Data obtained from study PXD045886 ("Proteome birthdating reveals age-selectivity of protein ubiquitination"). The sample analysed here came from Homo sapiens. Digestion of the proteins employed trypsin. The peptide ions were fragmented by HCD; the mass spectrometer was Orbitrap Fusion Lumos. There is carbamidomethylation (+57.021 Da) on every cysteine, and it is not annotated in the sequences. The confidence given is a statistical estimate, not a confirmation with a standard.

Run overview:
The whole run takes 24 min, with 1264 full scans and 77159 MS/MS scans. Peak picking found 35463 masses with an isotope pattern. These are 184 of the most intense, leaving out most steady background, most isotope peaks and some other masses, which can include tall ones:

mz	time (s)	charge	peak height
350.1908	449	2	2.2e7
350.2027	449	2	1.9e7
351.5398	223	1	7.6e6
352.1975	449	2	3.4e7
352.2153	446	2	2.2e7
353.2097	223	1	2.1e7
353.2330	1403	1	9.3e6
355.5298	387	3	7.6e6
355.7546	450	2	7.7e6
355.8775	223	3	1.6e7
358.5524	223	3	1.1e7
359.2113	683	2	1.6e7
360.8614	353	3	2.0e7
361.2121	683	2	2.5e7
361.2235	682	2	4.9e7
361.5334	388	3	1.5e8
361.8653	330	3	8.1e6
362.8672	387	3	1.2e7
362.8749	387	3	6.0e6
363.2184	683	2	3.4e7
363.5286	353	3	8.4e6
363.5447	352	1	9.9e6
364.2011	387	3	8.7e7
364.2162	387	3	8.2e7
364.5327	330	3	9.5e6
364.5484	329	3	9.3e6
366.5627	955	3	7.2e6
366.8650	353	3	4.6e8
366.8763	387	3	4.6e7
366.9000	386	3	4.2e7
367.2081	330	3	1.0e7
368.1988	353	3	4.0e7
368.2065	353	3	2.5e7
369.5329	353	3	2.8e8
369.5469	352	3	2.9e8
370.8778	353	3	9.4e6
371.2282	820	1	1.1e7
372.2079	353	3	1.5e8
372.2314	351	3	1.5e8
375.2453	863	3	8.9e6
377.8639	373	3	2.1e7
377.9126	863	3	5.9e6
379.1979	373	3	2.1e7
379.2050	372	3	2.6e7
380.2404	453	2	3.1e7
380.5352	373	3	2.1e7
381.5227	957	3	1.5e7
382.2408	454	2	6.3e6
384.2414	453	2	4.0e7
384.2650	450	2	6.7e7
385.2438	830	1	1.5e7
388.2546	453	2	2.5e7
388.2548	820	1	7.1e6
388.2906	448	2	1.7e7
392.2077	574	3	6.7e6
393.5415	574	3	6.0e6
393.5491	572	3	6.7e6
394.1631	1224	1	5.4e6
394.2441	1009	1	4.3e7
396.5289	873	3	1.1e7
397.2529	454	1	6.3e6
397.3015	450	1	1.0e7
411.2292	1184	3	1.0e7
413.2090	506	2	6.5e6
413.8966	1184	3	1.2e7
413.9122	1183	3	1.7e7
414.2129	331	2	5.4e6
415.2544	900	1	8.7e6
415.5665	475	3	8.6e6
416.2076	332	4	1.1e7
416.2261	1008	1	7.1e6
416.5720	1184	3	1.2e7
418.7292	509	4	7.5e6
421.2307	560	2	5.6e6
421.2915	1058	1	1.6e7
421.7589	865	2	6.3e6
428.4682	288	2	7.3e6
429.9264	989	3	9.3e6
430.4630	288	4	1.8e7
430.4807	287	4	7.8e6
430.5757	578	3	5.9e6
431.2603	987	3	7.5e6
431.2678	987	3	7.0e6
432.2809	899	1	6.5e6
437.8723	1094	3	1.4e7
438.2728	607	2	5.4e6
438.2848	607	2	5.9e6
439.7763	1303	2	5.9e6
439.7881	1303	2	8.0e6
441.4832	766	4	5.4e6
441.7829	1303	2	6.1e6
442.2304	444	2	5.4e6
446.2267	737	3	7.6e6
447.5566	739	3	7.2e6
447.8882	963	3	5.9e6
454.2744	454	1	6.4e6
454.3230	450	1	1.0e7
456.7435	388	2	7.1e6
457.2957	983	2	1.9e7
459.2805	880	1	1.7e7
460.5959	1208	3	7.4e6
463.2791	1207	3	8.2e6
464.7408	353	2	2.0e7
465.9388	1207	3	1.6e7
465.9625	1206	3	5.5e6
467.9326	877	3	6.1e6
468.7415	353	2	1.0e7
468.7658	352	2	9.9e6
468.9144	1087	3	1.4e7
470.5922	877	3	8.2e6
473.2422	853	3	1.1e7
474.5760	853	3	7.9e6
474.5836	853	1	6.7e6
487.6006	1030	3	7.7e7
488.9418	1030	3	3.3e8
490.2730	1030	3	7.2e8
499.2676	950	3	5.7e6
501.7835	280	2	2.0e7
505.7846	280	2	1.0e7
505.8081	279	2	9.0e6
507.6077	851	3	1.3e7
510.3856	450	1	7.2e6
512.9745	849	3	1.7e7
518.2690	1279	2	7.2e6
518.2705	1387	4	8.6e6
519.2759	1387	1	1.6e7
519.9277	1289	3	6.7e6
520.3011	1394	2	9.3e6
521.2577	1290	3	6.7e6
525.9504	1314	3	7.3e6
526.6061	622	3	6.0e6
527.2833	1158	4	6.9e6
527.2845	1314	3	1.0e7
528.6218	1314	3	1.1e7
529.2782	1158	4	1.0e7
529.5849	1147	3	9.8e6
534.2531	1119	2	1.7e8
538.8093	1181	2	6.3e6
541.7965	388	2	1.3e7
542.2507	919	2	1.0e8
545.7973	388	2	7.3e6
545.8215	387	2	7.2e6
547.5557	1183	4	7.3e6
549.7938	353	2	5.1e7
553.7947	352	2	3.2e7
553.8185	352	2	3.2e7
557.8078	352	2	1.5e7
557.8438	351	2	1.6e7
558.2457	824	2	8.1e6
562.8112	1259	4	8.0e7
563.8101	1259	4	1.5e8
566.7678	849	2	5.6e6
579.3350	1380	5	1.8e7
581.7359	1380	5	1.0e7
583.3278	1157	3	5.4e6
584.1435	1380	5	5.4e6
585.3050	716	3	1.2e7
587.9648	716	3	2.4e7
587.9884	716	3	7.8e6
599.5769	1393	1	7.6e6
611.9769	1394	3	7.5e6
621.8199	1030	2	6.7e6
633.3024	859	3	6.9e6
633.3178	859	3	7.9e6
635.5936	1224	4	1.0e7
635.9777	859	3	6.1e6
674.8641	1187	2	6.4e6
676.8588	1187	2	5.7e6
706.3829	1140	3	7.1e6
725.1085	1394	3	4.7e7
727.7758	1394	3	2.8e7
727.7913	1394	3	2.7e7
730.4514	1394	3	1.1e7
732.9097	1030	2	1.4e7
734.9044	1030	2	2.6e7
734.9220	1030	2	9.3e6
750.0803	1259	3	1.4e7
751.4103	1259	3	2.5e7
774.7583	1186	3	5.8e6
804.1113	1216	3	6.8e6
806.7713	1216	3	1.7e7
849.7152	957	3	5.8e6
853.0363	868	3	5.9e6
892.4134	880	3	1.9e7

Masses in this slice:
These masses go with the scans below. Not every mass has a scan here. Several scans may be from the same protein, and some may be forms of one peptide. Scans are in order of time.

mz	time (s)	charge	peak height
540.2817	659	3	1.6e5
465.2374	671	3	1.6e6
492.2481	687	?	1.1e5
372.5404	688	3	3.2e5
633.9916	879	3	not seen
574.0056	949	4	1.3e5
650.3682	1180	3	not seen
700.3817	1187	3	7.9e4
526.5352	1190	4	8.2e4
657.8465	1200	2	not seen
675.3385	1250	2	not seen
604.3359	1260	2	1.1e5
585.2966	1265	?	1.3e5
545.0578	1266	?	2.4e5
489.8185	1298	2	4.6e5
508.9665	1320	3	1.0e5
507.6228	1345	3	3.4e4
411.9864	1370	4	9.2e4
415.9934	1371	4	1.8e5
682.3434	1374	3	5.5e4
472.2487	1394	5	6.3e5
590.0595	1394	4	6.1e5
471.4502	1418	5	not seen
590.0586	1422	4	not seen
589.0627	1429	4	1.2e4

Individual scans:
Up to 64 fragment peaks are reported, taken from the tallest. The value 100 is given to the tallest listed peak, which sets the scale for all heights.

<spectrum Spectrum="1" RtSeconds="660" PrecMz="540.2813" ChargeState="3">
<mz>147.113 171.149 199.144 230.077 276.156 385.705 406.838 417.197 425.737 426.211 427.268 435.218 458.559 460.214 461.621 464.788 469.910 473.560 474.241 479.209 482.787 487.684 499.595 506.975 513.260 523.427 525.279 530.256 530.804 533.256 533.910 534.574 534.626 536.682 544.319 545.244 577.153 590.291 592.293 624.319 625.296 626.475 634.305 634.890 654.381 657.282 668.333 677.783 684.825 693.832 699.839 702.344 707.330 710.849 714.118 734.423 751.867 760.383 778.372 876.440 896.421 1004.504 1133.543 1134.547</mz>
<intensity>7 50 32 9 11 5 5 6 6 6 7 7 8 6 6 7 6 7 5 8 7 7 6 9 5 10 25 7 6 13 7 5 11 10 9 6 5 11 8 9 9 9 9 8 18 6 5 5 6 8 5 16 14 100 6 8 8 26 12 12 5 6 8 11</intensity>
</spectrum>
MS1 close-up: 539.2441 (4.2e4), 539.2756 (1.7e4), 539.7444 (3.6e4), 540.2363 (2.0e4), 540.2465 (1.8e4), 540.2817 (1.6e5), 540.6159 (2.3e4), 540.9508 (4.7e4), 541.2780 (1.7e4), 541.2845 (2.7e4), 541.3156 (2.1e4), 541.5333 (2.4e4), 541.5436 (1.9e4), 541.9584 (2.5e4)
Peptide candidates:
1. VVSSIEQK[GG]TEGAEK (almost certain)
Ion assignments: 147.113 [y1], 276.156 [y2], 533.256 [y5], 634.305 [y6], 876.440 [y7], 1004.504 [y8], 1133.543 [y9], 710.849 [y12²⁺], 760.383 [y13²⁺], 199.144 [b2], 751.867 [y13-NH3²⁺], 171.149 [a2], 417.197 [SSIE internal], 530.256 [K[GG]TEG internal], 1134.547 [y9 13C]

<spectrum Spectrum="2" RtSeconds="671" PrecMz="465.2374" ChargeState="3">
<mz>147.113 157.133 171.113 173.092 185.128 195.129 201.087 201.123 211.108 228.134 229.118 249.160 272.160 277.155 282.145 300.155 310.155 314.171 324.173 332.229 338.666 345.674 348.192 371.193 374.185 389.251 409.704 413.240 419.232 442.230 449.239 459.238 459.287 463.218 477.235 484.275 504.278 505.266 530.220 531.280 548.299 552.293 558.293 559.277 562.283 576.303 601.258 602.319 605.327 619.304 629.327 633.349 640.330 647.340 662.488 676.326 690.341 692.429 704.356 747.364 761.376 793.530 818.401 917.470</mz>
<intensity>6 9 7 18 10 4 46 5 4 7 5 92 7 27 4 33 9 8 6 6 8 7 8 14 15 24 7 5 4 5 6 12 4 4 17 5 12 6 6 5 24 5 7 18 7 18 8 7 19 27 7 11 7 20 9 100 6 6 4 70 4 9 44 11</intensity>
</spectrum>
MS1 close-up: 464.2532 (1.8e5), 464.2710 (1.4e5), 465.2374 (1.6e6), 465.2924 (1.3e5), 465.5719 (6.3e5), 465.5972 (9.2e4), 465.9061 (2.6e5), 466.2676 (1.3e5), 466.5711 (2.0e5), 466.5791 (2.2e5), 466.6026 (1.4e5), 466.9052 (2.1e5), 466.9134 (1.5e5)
Peptide candidates:
1. YLAEVAAGDDK[GG]K (almost certain)
Ion assignments: 147.113 [y1], 389.251 [y2], 195.129 [y2²⁺], 504.278 [y3], 619.304 [y4], 310.155 [y4²⁺], 676.326 [y5], 338.666 [y5²⁺], 747.364 [y6], 374.185 [y6²⁺], 818.401 [y7], 409.704 [y7²⁺], 917.470 [y8], 459.238 [y8²⁺], 559.277 [y10²⁺], 277.155 [b2], 348.192 [b3], 477.235 [b4], 576.303 [b5], 647.340 [b6], 558.293 [b5-H2O], 629.327 [b6-H2O], 249.160 [a2], 449.239 [a4], 157.133 [LA-CO internal], 171.113 [VA internal], 173.092 [AE-CO internal], 185.128 [LA internal], 201.087 [AE internal], 201.123 [EV-CO internal], 211.108 [EV-H2O internal], 229.118 [EV internal], 282.145 [AEV-H2O internal], 300.155 [AEV internal], 314.171 [LAE internal], 371.193 [AEVA internal], 413.240 [LAEV internal], 530.220 [GDDK[GG] internal]

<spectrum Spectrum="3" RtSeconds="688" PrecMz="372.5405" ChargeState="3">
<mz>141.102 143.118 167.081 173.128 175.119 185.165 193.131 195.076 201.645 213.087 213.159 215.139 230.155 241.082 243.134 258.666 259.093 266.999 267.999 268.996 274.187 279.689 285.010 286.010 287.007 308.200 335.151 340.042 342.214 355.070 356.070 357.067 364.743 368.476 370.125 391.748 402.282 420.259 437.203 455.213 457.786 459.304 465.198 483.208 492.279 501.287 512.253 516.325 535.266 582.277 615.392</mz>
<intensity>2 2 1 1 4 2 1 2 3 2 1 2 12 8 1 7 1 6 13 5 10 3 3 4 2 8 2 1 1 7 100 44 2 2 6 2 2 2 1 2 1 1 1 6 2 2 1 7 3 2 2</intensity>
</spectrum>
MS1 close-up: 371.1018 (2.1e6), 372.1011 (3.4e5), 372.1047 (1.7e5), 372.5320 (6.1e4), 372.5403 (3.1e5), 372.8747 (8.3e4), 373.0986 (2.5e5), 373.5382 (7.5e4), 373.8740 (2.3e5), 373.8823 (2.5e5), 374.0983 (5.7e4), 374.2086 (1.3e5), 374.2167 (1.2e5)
Peptide candidates: unidentified

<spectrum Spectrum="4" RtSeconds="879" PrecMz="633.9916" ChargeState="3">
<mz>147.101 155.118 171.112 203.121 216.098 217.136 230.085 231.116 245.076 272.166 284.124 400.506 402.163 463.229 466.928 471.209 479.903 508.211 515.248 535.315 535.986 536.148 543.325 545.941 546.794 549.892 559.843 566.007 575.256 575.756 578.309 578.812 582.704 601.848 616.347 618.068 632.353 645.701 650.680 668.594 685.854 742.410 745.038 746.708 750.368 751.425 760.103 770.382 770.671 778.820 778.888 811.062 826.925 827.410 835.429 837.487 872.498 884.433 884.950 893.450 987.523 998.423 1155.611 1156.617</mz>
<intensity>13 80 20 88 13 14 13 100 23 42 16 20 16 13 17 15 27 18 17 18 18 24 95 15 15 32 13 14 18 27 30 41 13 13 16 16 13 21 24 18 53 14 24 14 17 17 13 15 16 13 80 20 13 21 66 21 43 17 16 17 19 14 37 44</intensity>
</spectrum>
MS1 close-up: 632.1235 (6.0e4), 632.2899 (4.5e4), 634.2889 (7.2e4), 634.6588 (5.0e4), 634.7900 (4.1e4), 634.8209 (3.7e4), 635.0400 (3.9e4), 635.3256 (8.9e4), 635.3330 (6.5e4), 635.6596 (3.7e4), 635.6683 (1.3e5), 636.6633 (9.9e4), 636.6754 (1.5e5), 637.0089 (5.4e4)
Peptide candidates:
1. VMLGETNPADSK[GG]PGTIR (almost certain)
Ion assignments: 543.325 [y5], 272.166 [y5²⁺], 872.498 [y7], 987.523 [y8], 1155.611 [y10], 578.309 [y10²⁺], 685.854 [y12²⁺], 778.888 [y14²⁺], 835.429 [y15²⁺], 231.116 [b2], 203.121 [a2], 171.112 [LG internal], 216.098 [TN internal], 284.124 [PAD internal], 402.163 [GETN internal], 578.812 [y10²⁺ 13C], 1156.617 [y10 13C]

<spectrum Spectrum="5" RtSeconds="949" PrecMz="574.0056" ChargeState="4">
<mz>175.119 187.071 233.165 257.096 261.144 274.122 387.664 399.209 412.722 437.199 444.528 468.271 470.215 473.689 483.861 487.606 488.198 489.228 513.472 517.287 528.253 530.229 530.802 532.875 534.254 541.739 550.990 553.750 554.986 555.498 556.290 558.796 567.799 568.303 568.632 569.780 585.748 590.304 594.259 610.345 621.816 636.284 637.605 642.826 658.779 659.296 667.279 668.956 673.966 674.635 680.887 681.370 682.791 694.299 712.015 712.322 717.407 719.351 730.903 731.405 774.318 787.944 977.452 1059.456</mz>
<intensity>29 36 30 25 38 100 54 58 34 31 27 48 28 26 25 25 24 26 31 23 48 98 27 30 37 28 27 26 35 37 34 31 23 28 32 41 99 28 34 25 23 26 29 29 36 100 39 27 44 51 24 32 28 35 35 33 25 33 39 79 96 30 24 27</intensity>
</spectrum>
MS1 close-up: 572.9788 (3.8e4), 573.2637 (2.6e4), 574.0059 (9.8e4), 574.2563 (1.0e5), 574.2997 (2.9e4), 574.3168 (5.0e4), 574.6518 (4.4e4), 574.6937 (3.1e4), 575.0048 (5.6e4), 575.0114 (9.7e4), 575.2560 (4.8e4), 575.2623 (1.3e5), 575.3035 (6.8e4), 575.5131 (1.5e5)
Peptide candidates:
1. LCFK[GG]ENAEQGEVDMESHR (almost certain)
Ion assignments: 175.119 [y1], 399.209 [y3], 528.253 [y4], 659.296 [y5], 774.318 [y6], 387.664 [y6²⁺], 437.199 [y7²⁺], 1059.456 [y9], 530.229 [y9²⁺], 594.259 [y10²⁺], 658.779 [y11²⁺], 694.299 [y12²⁺], 673.966 [y16³⁺], 274.122 [b2], 977.452 [b7], 489.228 [b7²⁺], 553.750 [b8²⁺], 585.748 [y10-NH3²⁺]

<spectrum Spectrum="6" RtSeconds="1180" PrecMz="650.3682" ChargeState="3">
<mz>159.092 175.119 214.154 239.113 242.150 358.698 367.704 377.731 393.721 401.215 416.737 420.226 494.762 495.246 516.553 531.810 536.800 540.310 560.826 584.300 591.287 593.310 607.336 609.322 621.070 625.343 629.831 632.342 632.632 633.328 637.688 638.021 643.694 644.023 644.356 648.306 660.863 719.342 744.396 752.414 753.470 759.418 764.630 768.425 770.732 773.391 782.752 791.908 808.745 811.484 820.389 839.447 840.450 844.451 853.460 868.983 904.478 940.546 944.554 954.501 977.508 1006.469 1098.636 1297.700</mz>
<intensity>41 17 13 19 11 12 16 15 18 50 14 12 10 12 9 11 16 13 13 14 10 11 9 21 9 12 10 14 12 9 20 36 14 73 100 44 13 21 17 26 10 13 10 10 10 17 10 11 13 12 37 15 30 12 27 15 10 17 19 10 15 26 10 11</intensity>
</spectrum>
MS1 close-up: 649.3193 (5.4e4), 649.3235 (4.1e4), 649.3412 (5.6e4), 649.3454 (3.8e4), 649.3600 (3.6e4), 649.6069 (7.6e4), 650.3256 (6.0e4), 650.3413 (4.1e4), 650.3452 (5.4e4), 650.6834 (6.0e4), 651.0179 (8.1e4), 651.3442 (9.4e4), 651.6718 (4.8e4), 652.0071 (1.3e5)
Peptide candidates: unknown

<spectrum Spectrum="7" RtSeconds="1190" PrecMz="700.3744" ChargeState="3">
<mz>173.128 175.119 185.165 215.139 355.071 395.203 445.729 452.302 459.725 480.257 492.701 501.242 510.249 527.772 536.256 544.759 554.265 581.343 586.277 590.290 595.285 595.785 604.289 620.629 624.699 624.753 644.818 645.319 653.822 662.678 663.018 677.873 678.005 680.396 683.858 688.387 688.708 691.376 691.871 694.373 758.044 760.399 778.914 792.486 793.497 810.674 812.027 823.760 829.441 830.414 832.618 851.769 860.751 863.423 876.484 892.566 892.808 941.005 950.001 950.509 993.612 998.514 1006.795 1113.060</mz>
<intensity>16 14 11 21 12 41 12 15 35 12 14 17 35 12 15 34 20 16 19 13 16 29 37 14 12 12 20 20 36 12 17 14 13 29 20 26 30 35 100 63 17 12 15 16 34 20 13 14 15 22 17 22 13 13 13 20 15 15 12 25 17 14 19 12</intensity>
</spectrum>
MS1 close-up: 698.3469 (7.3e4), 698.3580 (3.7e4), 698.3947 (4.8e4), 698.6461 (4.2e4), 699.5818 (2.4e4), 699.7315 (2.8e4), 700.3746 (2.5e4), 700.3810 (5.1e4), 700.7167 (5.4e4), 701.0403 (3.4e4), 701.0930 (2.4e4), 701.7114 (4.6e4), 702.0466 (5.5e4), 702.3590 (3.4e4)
Peptide candidates:
1. LSGGHSLHETSTVLVETVTK[Label:2H(4)] (more likely than not)
Ion assignments: 452.302 [y4], 581.343 [y5], 793.497 [y7], 892.566 [y8], 993.612 [y9], 950.001 [y18²⁺], 395.203 [b8²⁺], 459.725 [b9²⁺], 510.249 [b10²⁺], 604.289 [b12²⁺], 653.822 [b13²⁺], 941.005 [y18-H2O²⁺], 501.242 [b10-H2O²⁺], 544.759 [b11-H2O²⁺], 595.285 [b12-H2O²⁺], 644.818 [b13-H2O²⁺], 173.128 [a2], 694.373 [p-H2O³⁺], 645.319 [b13-H2O²⁺ 13C], 950.509 [y18²⁺ 13C]

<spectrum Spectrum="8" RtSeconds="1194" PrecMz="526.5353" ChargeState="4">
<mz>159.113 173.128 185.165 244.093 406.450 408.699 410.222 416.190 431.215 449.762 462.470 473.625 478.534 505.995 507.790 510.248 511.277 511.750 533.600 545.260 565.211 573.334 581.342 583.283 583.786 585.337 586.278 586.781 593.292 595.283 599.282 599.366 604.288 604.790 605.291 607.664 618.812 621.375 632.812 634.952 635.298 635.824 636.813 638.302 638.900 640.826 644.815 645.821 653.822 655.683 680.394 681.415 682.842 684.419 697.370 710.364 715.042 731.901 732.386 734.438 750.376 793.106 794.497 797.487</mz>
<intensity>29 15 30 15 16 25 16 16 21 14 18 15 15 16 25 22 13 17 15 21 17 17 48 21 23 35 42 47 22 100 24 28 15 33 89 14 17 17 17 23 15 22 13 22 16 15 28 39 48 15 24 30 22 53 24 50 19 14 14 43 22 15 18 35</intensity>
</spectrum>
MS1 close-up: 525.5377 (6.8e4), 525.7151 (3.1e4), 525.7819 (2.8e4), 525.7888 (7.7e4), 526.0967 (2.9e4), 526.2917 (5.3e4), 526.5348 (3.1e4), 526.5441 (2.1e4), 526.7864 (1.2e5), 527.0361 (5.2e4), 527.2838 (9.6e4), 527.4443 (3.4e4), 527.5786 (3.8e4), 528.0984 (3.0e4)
Peptide candidates:
1. LSGGHSLHETSTVLVETVTK[Label:13C(6)15N(2)] (about even)
Ion assignments: 585.337 [y5], 797.487 [y7], 510.248 [b10²⁺], 604.288 [b12²⁺], 653.822 [b13²⁺], 710.364 [b14²⁺], 595.283 [b12-H2O²⁺], 644.815 [b13-H2O²⁺], 173.128 [a2], 431.215 [ETVT internal]

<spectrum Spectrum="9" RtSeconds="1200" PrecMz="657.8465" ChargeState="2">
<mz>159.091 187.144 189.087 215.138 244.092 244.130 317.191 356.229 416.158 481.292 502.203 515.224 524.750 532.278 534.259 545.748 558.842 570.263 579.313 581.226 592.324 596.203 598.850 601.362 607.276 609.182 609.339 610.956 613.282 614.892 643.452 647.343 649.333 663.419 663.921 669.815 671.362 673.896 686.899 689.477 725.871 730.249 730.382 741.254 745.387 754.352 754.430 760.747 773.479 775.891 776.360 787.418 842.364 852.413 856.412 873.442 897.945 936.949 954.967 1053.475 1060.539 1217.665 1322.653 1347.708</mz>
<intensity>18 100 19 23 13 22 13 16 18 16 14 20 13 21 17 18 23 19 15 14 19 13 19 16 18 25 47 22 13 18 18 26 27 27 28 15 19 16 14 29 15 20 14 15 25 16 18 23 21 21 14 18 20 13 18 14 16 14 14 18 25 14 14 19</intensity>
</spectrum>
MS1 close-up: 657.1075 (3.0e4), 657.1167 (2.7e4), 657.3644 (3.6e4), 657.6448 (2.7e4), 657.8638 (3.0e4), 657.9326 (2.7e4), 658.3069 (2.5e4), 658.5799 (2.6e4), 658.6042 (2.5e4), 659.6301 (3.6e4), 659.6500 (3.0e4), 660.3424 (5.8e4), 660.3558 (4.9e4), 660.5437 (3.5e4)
Peptide candidates: unidentified

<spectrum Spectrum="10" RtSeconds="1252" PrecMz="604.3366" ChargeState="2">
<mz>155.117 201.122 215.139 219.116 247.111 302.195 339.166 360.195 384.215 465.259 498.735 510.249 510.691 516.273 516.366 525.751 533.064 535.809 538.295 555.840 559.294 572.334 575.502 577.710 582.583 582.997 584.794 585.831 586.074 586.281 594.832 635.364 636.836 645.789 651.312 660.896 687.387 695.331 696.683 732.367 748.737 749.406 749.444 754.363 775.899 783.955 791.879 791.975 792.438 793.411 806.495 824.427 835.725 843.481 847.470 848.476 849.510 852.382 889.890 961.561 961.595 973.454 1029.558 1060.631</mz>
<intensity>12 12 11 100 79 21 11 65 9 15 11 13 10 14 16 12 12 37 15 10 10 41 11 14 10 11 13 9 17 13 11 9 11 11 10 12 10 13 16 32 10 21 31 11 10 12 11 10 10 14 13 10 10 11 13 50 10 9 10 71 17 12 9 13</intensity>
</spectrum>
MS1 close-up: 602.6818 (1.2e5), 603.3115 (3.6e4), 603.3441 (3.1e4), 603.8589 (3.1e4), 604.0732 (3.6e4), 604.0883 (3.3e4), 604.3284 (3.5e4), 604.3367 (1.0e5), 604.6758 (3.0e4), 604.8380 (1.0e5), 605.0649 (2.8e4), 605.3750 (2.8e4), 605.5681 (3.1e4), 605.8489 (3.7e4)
Peptide candidates:
1. M[Oxidation]VLVNAVYFK[Label:13C(6)15N(2)] (almost certain)
Ion assignments: 302.195 [y2], 465.259 [y3], 635.364 [y5], 749.406 [y6], 848.476 [y7], 961.561 [y8], 1060.631 [y9], 247.111 [b2], 360.195 [b3], 219.116 [a2], 572.334 [p-CH4SO²⁺]

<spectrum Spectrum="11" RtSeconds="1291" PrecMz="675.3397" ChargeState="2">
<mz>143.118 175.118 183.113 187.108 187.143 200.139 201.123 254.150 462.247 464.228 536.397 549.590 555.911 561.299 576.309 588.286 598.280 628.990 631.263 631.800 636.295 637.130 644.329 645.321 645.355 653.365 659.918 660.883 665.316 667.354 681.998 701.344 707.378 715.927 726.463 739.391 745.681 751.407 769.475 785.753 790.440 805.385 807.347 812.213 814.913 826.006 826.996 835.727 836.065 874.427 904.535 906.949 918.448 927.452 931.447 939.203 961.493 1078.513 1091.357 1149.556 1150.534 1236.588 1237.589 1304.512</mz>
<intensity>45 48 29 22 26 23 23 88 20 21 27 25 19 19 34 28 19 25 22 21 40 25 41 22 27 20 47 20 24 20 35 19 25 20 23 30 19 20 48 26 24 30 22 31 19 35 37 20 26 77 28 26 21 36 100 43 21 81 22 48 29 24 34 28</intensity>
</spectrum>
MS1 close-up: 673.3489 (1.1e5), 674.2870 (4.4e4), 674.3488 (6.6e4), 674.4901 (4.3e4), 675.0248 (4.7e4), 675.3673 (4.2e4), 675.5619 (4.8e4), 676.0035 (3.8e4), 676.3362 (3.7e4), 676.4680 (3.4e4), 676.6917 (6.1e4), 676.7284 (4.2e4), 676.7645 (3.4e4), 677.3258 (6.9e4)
Peptide candidates:
1. ISAFGYLECSAK[Label:2H(4)] (almost certain)
Ion assignments: 598.280 [y5], 874.427 [y7], 931.447 [y8], 1078.513 [y9], 1149.556 [y10], 1236.588 [y11], 201.123 [b2], 183.113 [b2-H2O], 254.150 [b3-H2O], 1237.589 [y11 13C]

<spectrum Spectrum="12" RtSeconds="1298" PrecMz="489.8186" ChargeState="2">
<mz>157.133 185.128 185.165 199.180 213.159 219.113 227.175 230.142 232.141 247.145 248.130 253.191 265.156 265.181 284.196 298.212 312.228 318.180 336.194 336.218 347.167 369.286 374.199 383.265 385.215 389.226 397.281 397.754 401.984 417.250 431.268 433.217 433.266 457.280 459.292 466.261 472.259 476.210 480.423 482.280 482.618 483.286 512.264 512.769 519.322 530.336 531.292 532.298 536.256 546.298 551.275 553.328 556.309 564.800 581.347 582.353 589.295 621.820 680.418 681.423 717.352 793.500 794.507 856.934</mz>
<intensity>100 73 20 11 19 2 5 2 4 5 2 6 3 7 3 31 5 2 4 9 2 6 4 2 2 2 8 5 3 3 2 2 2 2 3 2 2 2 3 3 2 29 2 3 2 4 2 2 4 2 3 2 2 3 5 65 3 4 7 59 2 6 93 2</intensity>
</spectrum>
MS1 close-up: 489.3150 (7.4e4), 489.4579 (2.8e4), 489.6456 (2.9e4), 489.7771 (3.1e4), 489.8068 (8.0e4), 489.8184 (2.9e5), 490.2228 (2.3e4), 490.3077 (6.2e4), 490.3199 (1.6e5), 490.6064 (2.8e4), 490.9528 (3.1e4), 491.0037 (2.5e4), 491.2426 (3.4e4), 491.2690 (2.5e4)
Peptide candidates:
1. AILVVFANK[Label:2H(4)] (almost certain)
Ion assignments: 265.181 [y2], 336.218 [y3], 483.286 [y4], 582.353 [y5], 681.423 [y6], 794.507 [y7], 397.754 [y7²⁺], 185.128 [b2], 298.212 [b3], 397.281 [b4], 466.261 [y4-NH3], 157.133 [a2], 369.286 [a4], 185.165 [LV-CO internal], 199.180 [IL-CO internal], 213.159 [LV internal], 219.113 [FA internal], 227.175 [IL internal], 247.145 [VF internal], 312.228 [LVV internal], 318.180 [VFA internal], 417.250 [VVFA internal]

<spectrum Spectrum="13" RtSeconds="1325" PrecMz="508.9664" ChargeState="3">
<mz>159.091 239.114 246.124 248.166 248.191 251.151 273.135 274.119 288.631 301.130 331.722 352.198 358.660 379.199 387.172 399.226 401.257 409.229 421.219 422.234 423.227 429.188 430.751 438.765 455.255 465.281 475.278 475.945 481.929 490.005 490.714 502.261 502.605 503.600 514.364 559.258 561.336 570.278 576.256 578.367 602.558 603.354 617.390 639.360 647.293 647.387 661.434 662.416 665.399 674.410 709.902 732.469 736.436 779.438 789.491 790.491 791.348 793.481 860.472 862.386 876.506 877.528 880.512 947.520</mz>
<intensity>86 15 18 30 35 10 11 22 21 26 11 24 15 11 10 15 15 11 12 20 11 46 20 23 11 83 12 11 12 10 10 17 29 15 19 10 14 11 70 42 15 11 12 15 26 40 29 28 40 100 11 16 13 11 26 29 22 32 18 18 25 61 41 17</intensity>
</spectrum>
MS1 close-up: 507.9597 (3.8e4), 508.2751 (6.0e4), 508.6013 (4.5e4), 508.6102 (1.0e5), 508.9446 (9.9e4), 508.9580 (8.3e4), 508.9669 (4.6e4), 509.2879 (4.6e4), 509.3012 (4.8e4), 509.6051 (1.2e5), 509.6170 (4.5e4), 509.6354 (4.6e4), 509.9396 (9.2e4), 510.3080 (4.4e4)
Peptide candidates:
1. HTIIISWGGVNVPK[Label:2H(4)] (almost certain)
Ion assignments: 248.191 [y2], 617.390 [y6], 674.410 [y7], 430.751 [y8²⁺], 947.520 [y9], 239.114 [b2], 352.198 [b3], 465.281 [b4], 578.367 [b5], 665.399 [b6], 639.360 [b12²⁺], 422.234 [y8-NH3²⁺], 647.387 [b6-H2O], 301.130 [WGG internal], 159.091 [W immonium]

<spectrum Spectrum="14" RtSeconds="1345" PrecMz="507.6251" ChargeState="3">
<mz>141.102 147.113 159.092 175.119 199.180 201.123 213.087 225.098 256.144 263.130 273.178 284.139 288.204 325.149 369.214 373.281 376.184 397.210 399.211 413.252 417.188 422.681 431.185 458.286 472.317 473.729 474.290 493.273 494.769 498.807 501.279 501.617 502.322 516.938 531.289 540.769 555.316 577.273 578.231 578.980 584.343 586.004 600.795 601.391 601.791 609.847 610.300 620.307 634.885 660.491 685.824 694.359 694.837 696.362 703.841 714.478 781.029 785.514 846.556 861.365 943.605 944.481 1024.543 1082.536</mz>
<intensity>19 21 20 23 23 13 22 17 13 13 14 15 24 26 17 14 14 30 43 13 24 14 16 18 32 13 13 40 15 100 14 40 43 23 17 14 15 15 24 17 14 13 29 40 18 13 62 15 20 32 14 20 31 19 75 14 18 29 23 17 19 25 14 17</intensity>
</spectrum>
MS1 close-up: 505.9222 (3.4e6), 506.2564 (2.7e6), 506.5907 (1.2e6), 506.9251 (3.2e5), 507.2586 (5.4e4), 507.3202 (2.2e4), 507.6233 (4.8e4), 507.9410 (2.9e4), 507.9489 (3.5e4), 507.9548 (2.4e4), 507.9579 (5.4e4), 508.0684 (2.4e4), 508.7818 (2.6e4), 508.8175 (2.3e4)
Peptide candidates: no peptide assigned

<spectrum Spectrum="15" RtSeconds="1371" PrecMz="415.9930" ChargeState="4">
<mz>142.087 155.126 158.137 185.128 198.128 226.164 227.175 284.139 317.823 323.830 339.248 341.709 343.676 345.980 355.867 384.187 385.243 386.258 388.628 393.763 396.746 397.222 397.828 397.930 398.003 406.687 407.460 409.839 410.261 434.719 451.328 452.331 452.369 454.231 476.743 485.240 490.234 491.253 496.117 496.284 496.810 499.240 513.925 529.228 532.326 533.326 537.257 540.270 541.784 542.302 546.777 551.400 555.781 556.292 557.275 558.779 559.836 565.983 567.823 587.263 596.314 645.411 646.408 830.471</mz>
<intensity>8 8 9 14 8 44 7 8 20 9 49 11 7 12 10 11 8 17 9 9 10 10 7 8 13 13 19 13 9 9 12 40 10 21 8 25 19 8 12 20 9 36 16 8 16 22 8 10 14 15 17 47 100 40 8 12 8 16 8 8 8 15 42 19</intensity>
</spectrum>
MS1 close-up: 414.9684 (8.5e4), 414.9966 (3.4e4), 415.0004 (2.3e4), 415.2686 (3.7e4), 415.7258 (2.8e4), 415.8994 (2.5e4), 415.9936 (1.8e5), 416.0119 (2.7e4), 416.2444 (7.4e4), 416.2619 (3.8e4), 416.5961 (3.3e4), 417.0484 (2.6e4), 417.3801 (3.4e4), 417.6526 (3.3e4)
Peptide candidates:
1. K[Label:13C(6)15N(2)]DHSHTPWIVIIAK[Label:13C(6)15N(2)] (highly likely)
Ion assignments: 155.126 [y1], 226.164 [y2], 339.248 [y3], 452.331 [y4], 551.400 [y5], 499.240 [b8²⁺], 555.781 [b9²⁺], 490.234 [b8-H2O²⁺], 546.777 [b9-H2O²⁺], 596.314 [b10-H2O²⁺], 397.222 [PWI internal]

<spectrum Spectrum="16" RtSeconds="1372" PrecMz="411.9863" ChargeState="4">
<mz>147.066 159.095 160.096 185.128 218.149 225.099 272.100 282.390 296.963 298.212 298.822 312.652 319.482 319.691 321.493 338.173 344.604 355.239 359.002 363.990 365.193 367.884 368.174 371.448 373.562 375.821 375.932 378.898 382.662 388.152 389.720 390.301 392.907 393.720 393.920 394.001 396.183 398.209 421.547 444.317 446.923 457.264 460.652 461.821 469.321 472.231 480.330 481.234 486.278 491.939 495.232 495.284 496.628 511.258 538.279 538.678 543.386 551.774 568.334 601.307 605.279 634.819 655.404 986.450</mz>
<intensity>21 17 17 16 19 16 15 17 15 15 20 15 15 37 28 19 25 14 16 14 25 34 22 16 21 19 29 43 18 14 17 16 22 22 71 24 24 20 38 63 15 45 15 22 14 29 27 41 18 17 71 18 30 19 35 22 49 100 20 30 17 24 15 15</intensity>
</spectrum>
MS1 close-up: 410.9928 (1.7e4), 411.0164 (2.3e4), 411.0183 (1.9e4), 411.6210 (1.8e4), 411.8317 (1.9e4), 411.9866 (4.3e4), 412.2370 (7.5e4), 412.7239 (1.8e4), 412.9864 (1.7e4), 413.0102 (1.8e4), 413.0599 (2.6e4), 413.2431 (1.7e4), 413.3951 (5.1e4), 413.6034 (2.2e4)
Peptide candidates:
1. KDHSHTPWIVIIAK (highly likely)
Ion assignments: 218.149 [y2], 444.317 [y4], 543.386 [y5], 605.279 [b5], 495.232 [b8²⁺], 551.774 [b9²⁺], 601.307 [b10²⁺], 298.212 [IIA internal]

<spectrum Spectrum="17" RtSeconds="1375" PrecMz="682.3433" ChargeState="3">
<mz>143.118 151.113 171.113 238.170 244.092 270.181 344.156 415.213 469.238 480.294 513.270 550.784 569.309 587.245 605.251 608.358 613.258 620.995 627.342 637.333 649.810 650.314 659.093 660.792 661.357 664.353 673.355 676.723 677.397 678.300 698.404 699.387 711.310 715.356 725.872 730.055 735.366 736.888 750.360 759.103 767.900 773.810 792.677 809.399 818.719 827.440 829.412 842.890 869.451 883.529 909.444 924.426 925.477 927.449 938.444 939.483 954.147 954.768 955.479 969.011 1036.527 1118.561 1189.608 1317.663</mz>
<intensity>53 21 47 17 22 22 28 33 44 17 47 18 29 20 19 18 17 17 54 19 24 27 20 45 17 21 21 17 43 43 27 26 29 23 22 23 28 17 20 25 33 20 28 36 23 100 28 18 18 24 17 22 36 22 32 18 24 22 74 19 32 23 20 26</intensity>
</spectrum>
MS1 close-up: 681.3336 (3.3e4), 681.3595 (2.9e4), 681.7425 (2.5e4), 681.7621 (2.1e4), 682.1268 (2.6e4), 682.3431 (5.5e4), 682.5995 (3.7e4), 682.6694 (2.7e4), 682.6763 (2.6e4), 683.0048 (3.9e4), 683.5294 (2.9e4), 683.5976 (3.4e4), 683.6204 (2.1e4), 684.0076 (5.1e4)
Peptide candidates:
1. GIVDQSQQAYQEAFEISK[Label:2H(4)] (almost certain)
Ion assignments: 238.170 [y2], 480.294 [y4], 698.404 [y6], 827.440 [y7], 1118.561 [y9], 1189.608 [y10], 1317.663 [y11], 171.113 [b2], 270.181 [b3], 513.270 [b5], 927.449 [b9], 550.784 [y9-H2O²⁺], 909.444 [b9-H2O], 143.118 [a2], 344.156 [QSQ internal]

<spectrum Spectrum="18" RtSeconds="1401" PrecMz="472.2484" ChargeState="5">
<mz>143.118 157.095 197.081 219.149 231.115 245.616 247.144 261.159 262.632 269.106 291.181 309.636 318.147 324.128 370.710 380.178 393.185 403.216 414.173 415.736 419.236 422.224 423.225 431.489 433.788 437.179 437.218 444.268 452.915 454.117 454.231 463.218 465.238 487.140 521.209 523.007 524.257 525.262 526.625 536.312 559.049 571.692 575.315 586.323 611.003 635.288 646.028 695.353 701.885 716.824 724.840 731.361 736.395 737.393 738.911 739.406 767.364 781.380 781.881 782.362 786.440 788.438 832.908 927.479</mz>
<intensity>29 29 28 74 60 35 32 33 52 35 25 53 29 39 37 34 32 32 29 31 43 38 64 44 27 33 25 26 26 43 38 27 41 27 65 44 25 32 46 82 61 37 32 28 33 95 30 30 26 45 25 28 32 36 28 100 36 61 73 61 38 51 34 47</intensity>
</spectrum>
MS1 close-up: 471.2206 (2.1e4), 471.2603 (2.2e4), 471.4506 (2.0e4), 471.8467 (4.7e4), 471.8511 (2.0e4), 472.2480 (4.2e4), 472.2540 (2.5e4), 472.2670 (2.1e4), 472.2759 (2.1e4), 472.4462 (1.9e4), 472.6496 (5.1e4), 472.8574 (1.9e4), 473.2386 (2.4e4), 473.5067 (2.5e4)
Peptide candidates:
1. TGHGGPQFVADHPFLFLIMHK[Label:13C(6)15N(2)] (highly likely)
Ion assignments: 423.225 [y3], 536.312 [y4], 738.911 [y12²⁺], 788.438 [y13²⁺], 635.288 [b7], 318.147 [b7²⁺], 782.362 [b8], 724.840 [b14²⁺], 781.380 [b15²⁺], 309.636 [b7-NH3²⁺], 324.128 [ADH internal], 781.881 [b15²⁺ 13C]

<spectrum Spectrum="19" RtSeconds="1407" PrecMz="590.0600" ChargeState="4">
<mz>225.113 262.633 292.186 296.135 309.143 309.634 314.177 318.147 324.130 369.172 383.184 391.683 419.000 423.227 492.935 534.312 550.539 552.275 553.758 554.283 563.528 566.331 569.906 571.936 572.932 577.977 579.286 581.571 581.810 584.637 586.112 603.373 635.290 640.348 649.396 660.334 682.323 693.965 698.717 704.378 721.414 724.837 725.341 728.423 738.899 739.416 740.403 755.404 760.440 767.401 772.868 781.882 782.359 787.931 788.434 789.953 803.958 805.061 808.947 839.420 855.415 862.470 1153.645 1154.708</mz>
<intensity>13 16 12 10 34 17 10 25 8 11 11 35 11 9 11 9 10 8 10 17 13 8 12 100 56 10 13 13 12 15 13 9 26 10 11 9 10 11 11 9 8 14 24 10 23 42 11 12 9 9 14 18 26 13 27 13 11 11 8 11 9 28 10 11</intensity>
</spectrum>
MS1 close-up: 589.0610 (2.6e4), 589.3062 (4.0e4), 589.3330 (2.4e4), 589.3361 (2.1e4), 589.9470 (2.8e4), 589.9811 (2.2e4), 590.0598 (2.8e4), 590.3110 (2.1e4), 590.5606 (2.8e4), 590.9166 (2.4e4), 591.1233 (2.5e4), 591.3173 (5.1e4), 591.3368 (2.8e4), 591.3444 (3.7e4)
Same neutral mass as scan 18, at another charge and at about the same time. Recurring here: scan 18's b7, b7²⁺, b8, b14²⁺, y3, y12²⁺ and y13²⁺.
Peptide candidates:
1. TGHGGPQFVADHPFLFLIMHK[Label:13C(6)15N(2)] (highly likely)
Ion assignments: 292.186 [y2], 423.227 [y3], 649.396 [y5], 738.899 [y12²⁺], 492.935 [y12³⁺], 788.434 [y13²⁺], 550.539 [y19⁴⁺], 296.135 [b3], 635.290 [b7], 318.147 [b7²⁺], 782.359 [b8], 391.683 [b8²⁺], 724.837 [b14²⁺], 309.143 [b7-H2O²⁺], 309.634 [b7-NH3²⁺], 772.868 [b15-NH3²⁺], 324.130 [ADH internal], 725.341 [b14²⁺ 13C]

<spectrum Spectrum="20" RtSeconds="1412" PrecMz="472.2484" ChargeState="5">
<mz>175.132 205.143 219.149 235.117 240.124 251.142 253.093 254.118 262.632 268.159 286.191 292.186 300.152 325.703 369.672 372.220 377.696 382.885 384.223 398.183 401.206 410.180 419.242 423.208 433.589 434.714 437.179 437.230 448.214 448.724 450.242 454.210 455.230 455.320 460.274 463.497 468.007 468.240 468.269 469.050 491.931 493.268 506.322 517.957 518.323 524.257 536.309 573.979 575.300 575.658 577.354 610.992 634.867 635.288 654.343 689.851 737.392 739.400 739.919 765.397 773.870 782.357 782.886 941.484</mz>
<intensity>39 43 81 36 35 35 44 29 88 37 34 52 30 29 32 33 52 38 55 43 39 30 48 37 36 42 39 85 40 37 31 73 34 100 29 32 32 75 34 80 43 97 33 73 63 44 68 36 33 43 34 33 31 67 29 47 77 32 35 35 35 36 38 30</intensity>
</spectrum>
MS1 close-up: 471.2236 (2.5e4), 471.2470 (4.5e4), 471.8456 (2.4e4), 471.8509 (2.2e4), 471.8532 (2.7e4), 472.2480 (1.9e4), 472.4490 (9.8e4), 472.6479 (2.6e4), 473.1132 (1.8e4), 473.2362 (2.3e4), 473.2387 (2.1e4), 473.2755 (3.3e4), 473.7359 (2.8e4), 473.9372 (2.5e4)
The same precursor as scan 18 and at about the same time. Recurring here: scan 18's b7, b8 and y4.
Peptide candidates:
1. TGHGGPQFVADHPFLFLIMHK[Label:13C(6)15N(2)] (more likely than not)
Ion assignments: 292.186 [y2], 536.309 [y4], 410.180 [b5], 254.118 [b6²⁺], 635.288 [b7], 782.357 [b8]

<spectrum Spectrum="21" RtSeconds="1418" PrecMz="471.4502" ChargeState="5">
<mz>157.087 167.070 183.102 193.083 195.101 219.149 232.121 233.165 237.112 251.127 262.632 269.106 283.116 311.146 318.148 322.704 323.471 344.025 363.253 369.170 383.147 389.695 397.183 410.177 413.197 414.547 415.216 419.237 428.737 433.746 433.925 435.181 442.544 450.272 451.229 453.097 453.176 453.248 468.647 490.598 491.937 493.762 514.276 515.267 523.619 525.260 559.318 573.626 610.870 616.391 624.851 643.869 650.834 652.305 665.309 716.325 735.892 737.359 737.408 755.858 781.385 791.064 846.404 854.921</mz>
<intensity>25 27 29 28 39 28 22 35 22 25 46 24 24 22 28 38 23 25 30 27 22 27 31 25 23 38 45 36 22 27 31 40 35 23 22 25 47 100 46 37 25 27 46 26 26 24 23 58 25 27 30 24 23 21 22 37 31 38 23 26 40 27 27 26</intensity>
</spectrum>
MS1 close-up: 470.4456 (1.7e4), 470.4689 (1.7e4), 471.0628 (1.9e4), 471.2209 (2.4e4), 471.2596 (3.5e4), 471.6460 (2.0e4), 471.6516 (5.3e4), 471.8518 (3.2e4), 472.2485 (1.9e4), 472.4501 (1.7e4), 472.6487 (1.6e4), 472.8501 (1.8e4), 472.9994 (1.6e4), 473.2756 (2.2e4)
Peptide candidates: no reliable match

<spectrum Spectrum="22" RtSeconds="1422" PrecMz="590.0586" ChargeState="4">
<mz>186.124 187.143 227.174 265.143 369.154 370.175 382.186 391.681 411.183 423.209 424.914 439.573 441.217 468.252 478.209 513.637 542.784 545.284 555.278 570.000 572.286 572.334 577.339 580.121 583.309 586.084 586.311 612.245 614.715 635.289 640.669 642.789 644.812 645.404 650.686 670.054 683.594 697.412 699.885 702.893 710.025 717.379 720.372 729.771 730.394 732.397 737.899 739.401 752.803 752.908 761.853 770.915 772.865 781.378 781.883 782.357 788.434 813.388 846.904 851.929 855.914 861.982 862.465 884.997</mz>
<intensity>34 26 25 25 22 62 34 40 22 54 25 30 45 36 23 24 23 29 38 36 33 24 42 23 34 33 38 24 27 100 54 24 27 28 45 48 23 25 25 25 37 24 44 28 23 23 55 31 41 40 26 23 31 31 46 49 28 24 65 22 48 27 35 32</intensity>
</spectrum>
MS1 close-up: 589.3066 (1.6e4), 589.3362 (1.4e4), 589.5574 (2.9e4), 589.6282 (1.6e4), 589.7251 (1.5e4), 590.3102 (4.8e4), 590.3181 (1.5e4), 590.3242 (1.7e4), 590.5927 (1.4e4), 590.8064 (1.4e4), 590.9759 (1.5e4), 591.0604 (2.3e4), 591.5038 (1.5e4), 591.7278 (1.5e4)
Peptide candidates:
1. TGHGGPQFVADHPFLFLIMHK[Label:13C(6)15N(2)] (about even)
Ion assignments: 577.339 [y9²⁺], 788.434 [y13²⁺], 635.289 [b7], 782.357 [b8], 391.681 [b8²⁺], 441.217 [b9²⁺], 781.378 [b15²⁺], 730.394 [y12-NH3²⁺], 642.789 [b13-NH3²⁺], 772.865 [b15-NH3²⁺], 382.186 [HPF internal], 781.883 [b15²⁺ 13C]

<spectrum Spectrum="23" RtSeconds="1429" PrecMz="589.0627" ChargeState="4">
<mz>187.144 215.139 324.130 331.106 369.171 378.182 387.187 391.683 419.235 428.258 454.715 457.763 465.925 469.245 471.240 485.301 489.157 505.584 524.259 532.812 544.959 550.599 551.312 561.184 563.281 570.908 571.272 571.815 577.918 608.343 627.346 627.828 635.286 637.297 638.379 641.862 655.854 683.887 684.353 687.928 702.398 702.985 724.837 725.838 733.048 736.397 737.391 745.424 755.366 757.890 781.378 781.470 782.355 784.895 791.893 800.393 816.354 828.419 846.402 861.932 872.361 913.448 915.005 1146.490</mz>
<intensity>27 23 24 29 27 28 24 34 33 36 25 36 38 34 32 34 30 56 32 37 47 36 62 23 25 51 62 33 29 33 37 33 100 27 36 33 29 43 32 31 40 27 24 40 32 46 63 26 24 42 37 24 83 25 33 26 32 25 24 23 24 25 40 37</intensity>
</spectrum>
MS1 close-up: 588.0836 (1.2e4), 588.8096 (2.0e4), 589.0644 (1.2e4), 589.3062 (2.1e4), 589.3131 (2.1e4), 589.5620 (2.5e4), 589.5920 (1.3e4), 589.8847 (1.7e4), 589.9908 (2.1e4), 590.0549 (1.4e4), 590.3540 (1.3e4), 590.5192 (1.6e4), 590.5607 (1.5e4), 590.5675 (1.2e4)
Peptide candidates:
1. TGHGGPQFVADHPFLFLIMHK[Label:2H(4)] (about even)
Ion assignments: 419.235 [y3], 635.286 [b7], 782.355 [b8], 391.683 [b8²⁺], 724.837 [b14²⁺], 781.378 [b15²⁺], 846.402 [b16-NH3²⁺]

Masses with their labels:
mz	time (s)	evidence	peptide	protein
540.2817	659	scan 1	VVSSIEQK[GG]TEGAEK	YWHAZ
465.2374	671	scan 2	YLAEVAAGDDK[GG]K	YWHAZ
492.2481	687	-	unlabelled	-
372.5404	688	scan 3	unlabelled	-
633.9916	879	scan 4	VMLGETNPADSK[GG]PGTIR	NME2P1 (or a close relative)
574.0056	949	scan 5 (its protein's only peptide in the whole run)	LCFK[GG]ENAEQGEVDMESHR	CD99 (rests on one peptide)
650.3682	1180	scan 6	unlabelled	-
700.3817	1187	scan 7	LSGGHSLHETSTVLVETVTK[Label:2H(4)] (uncertain)	FLNC, if the peptide is right
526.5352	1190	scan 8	LSGGHSLHETSTVLVETVTK[Label:13C(6)15N(2)] (uncertain)	FLNC, if the peptide is right
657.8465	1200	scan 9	unlabelled	-
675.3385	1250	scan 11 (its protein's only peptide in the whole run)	ISAFGYLECSAK[Label:2H(4)]	RHOC (rests on one peptide)
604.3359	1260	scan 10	M[Oxidation]VLVNAVYFK[Label:13C(6)15N(2)]	SERPINB2 (or a close relative)
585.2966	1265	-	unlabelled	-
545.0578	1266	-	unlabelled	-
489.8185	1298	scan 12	AILVVFANK[Label:2H(4)]	ARL1
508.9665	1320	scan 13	HTIIISWGGVNVPK[Label:2H(4)]	FLNC
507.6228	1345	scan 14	unlabelled	-
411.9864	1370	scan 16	KDHSHTPWIVIIAK	NAE1
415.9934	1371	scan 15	K[Label:13C(6)15N(2)]DHSHTPWIVIIAK[Label:13C(6)15N(2)]	NAE1
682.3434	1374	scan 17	GIVDQSQQAYQEAFEISK[Label:2H(4)]	YWHAZ
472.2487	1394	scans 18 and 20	TGHGGPQFVADHPFLFLIMHK[Label:13C(6)15N(2)]	SERPINB2
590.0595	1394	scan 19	TGHGGPQFVADHPFLFLIMHK[Label:13C(6)15N(2)]	SERPINB2
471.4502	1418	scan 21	unlabelled	-
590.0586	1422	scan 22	TGHGGPQFVADHPFLFLIMHK[Label:13C(6)15N(2)] (only a guess)	SERPINB2, if the peptide is right
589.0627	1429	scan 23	TGHGGPQFVADHPFLFLIMHK[Label:2H(4)] (only a guess)	SERPINB2, if the peptide is right

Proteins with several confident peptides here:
- Scans 1, 2 and 17: 3 peptides of 14-3-3 protein zeta/delta (YWHAZ, P63104). These scans cover residues 61-74 and 128-157 of its 245 residues.
- Scans 10, 18 and 19: 2 peptides of Plasminogen activator inhibitor 2 (SERPINB2, P05120). These scans cover residues 196-205 and 381-401 of its 415 residues. 1 of the peptides could also come from a close relative. Scans 20, 22 and 23 may belong here too.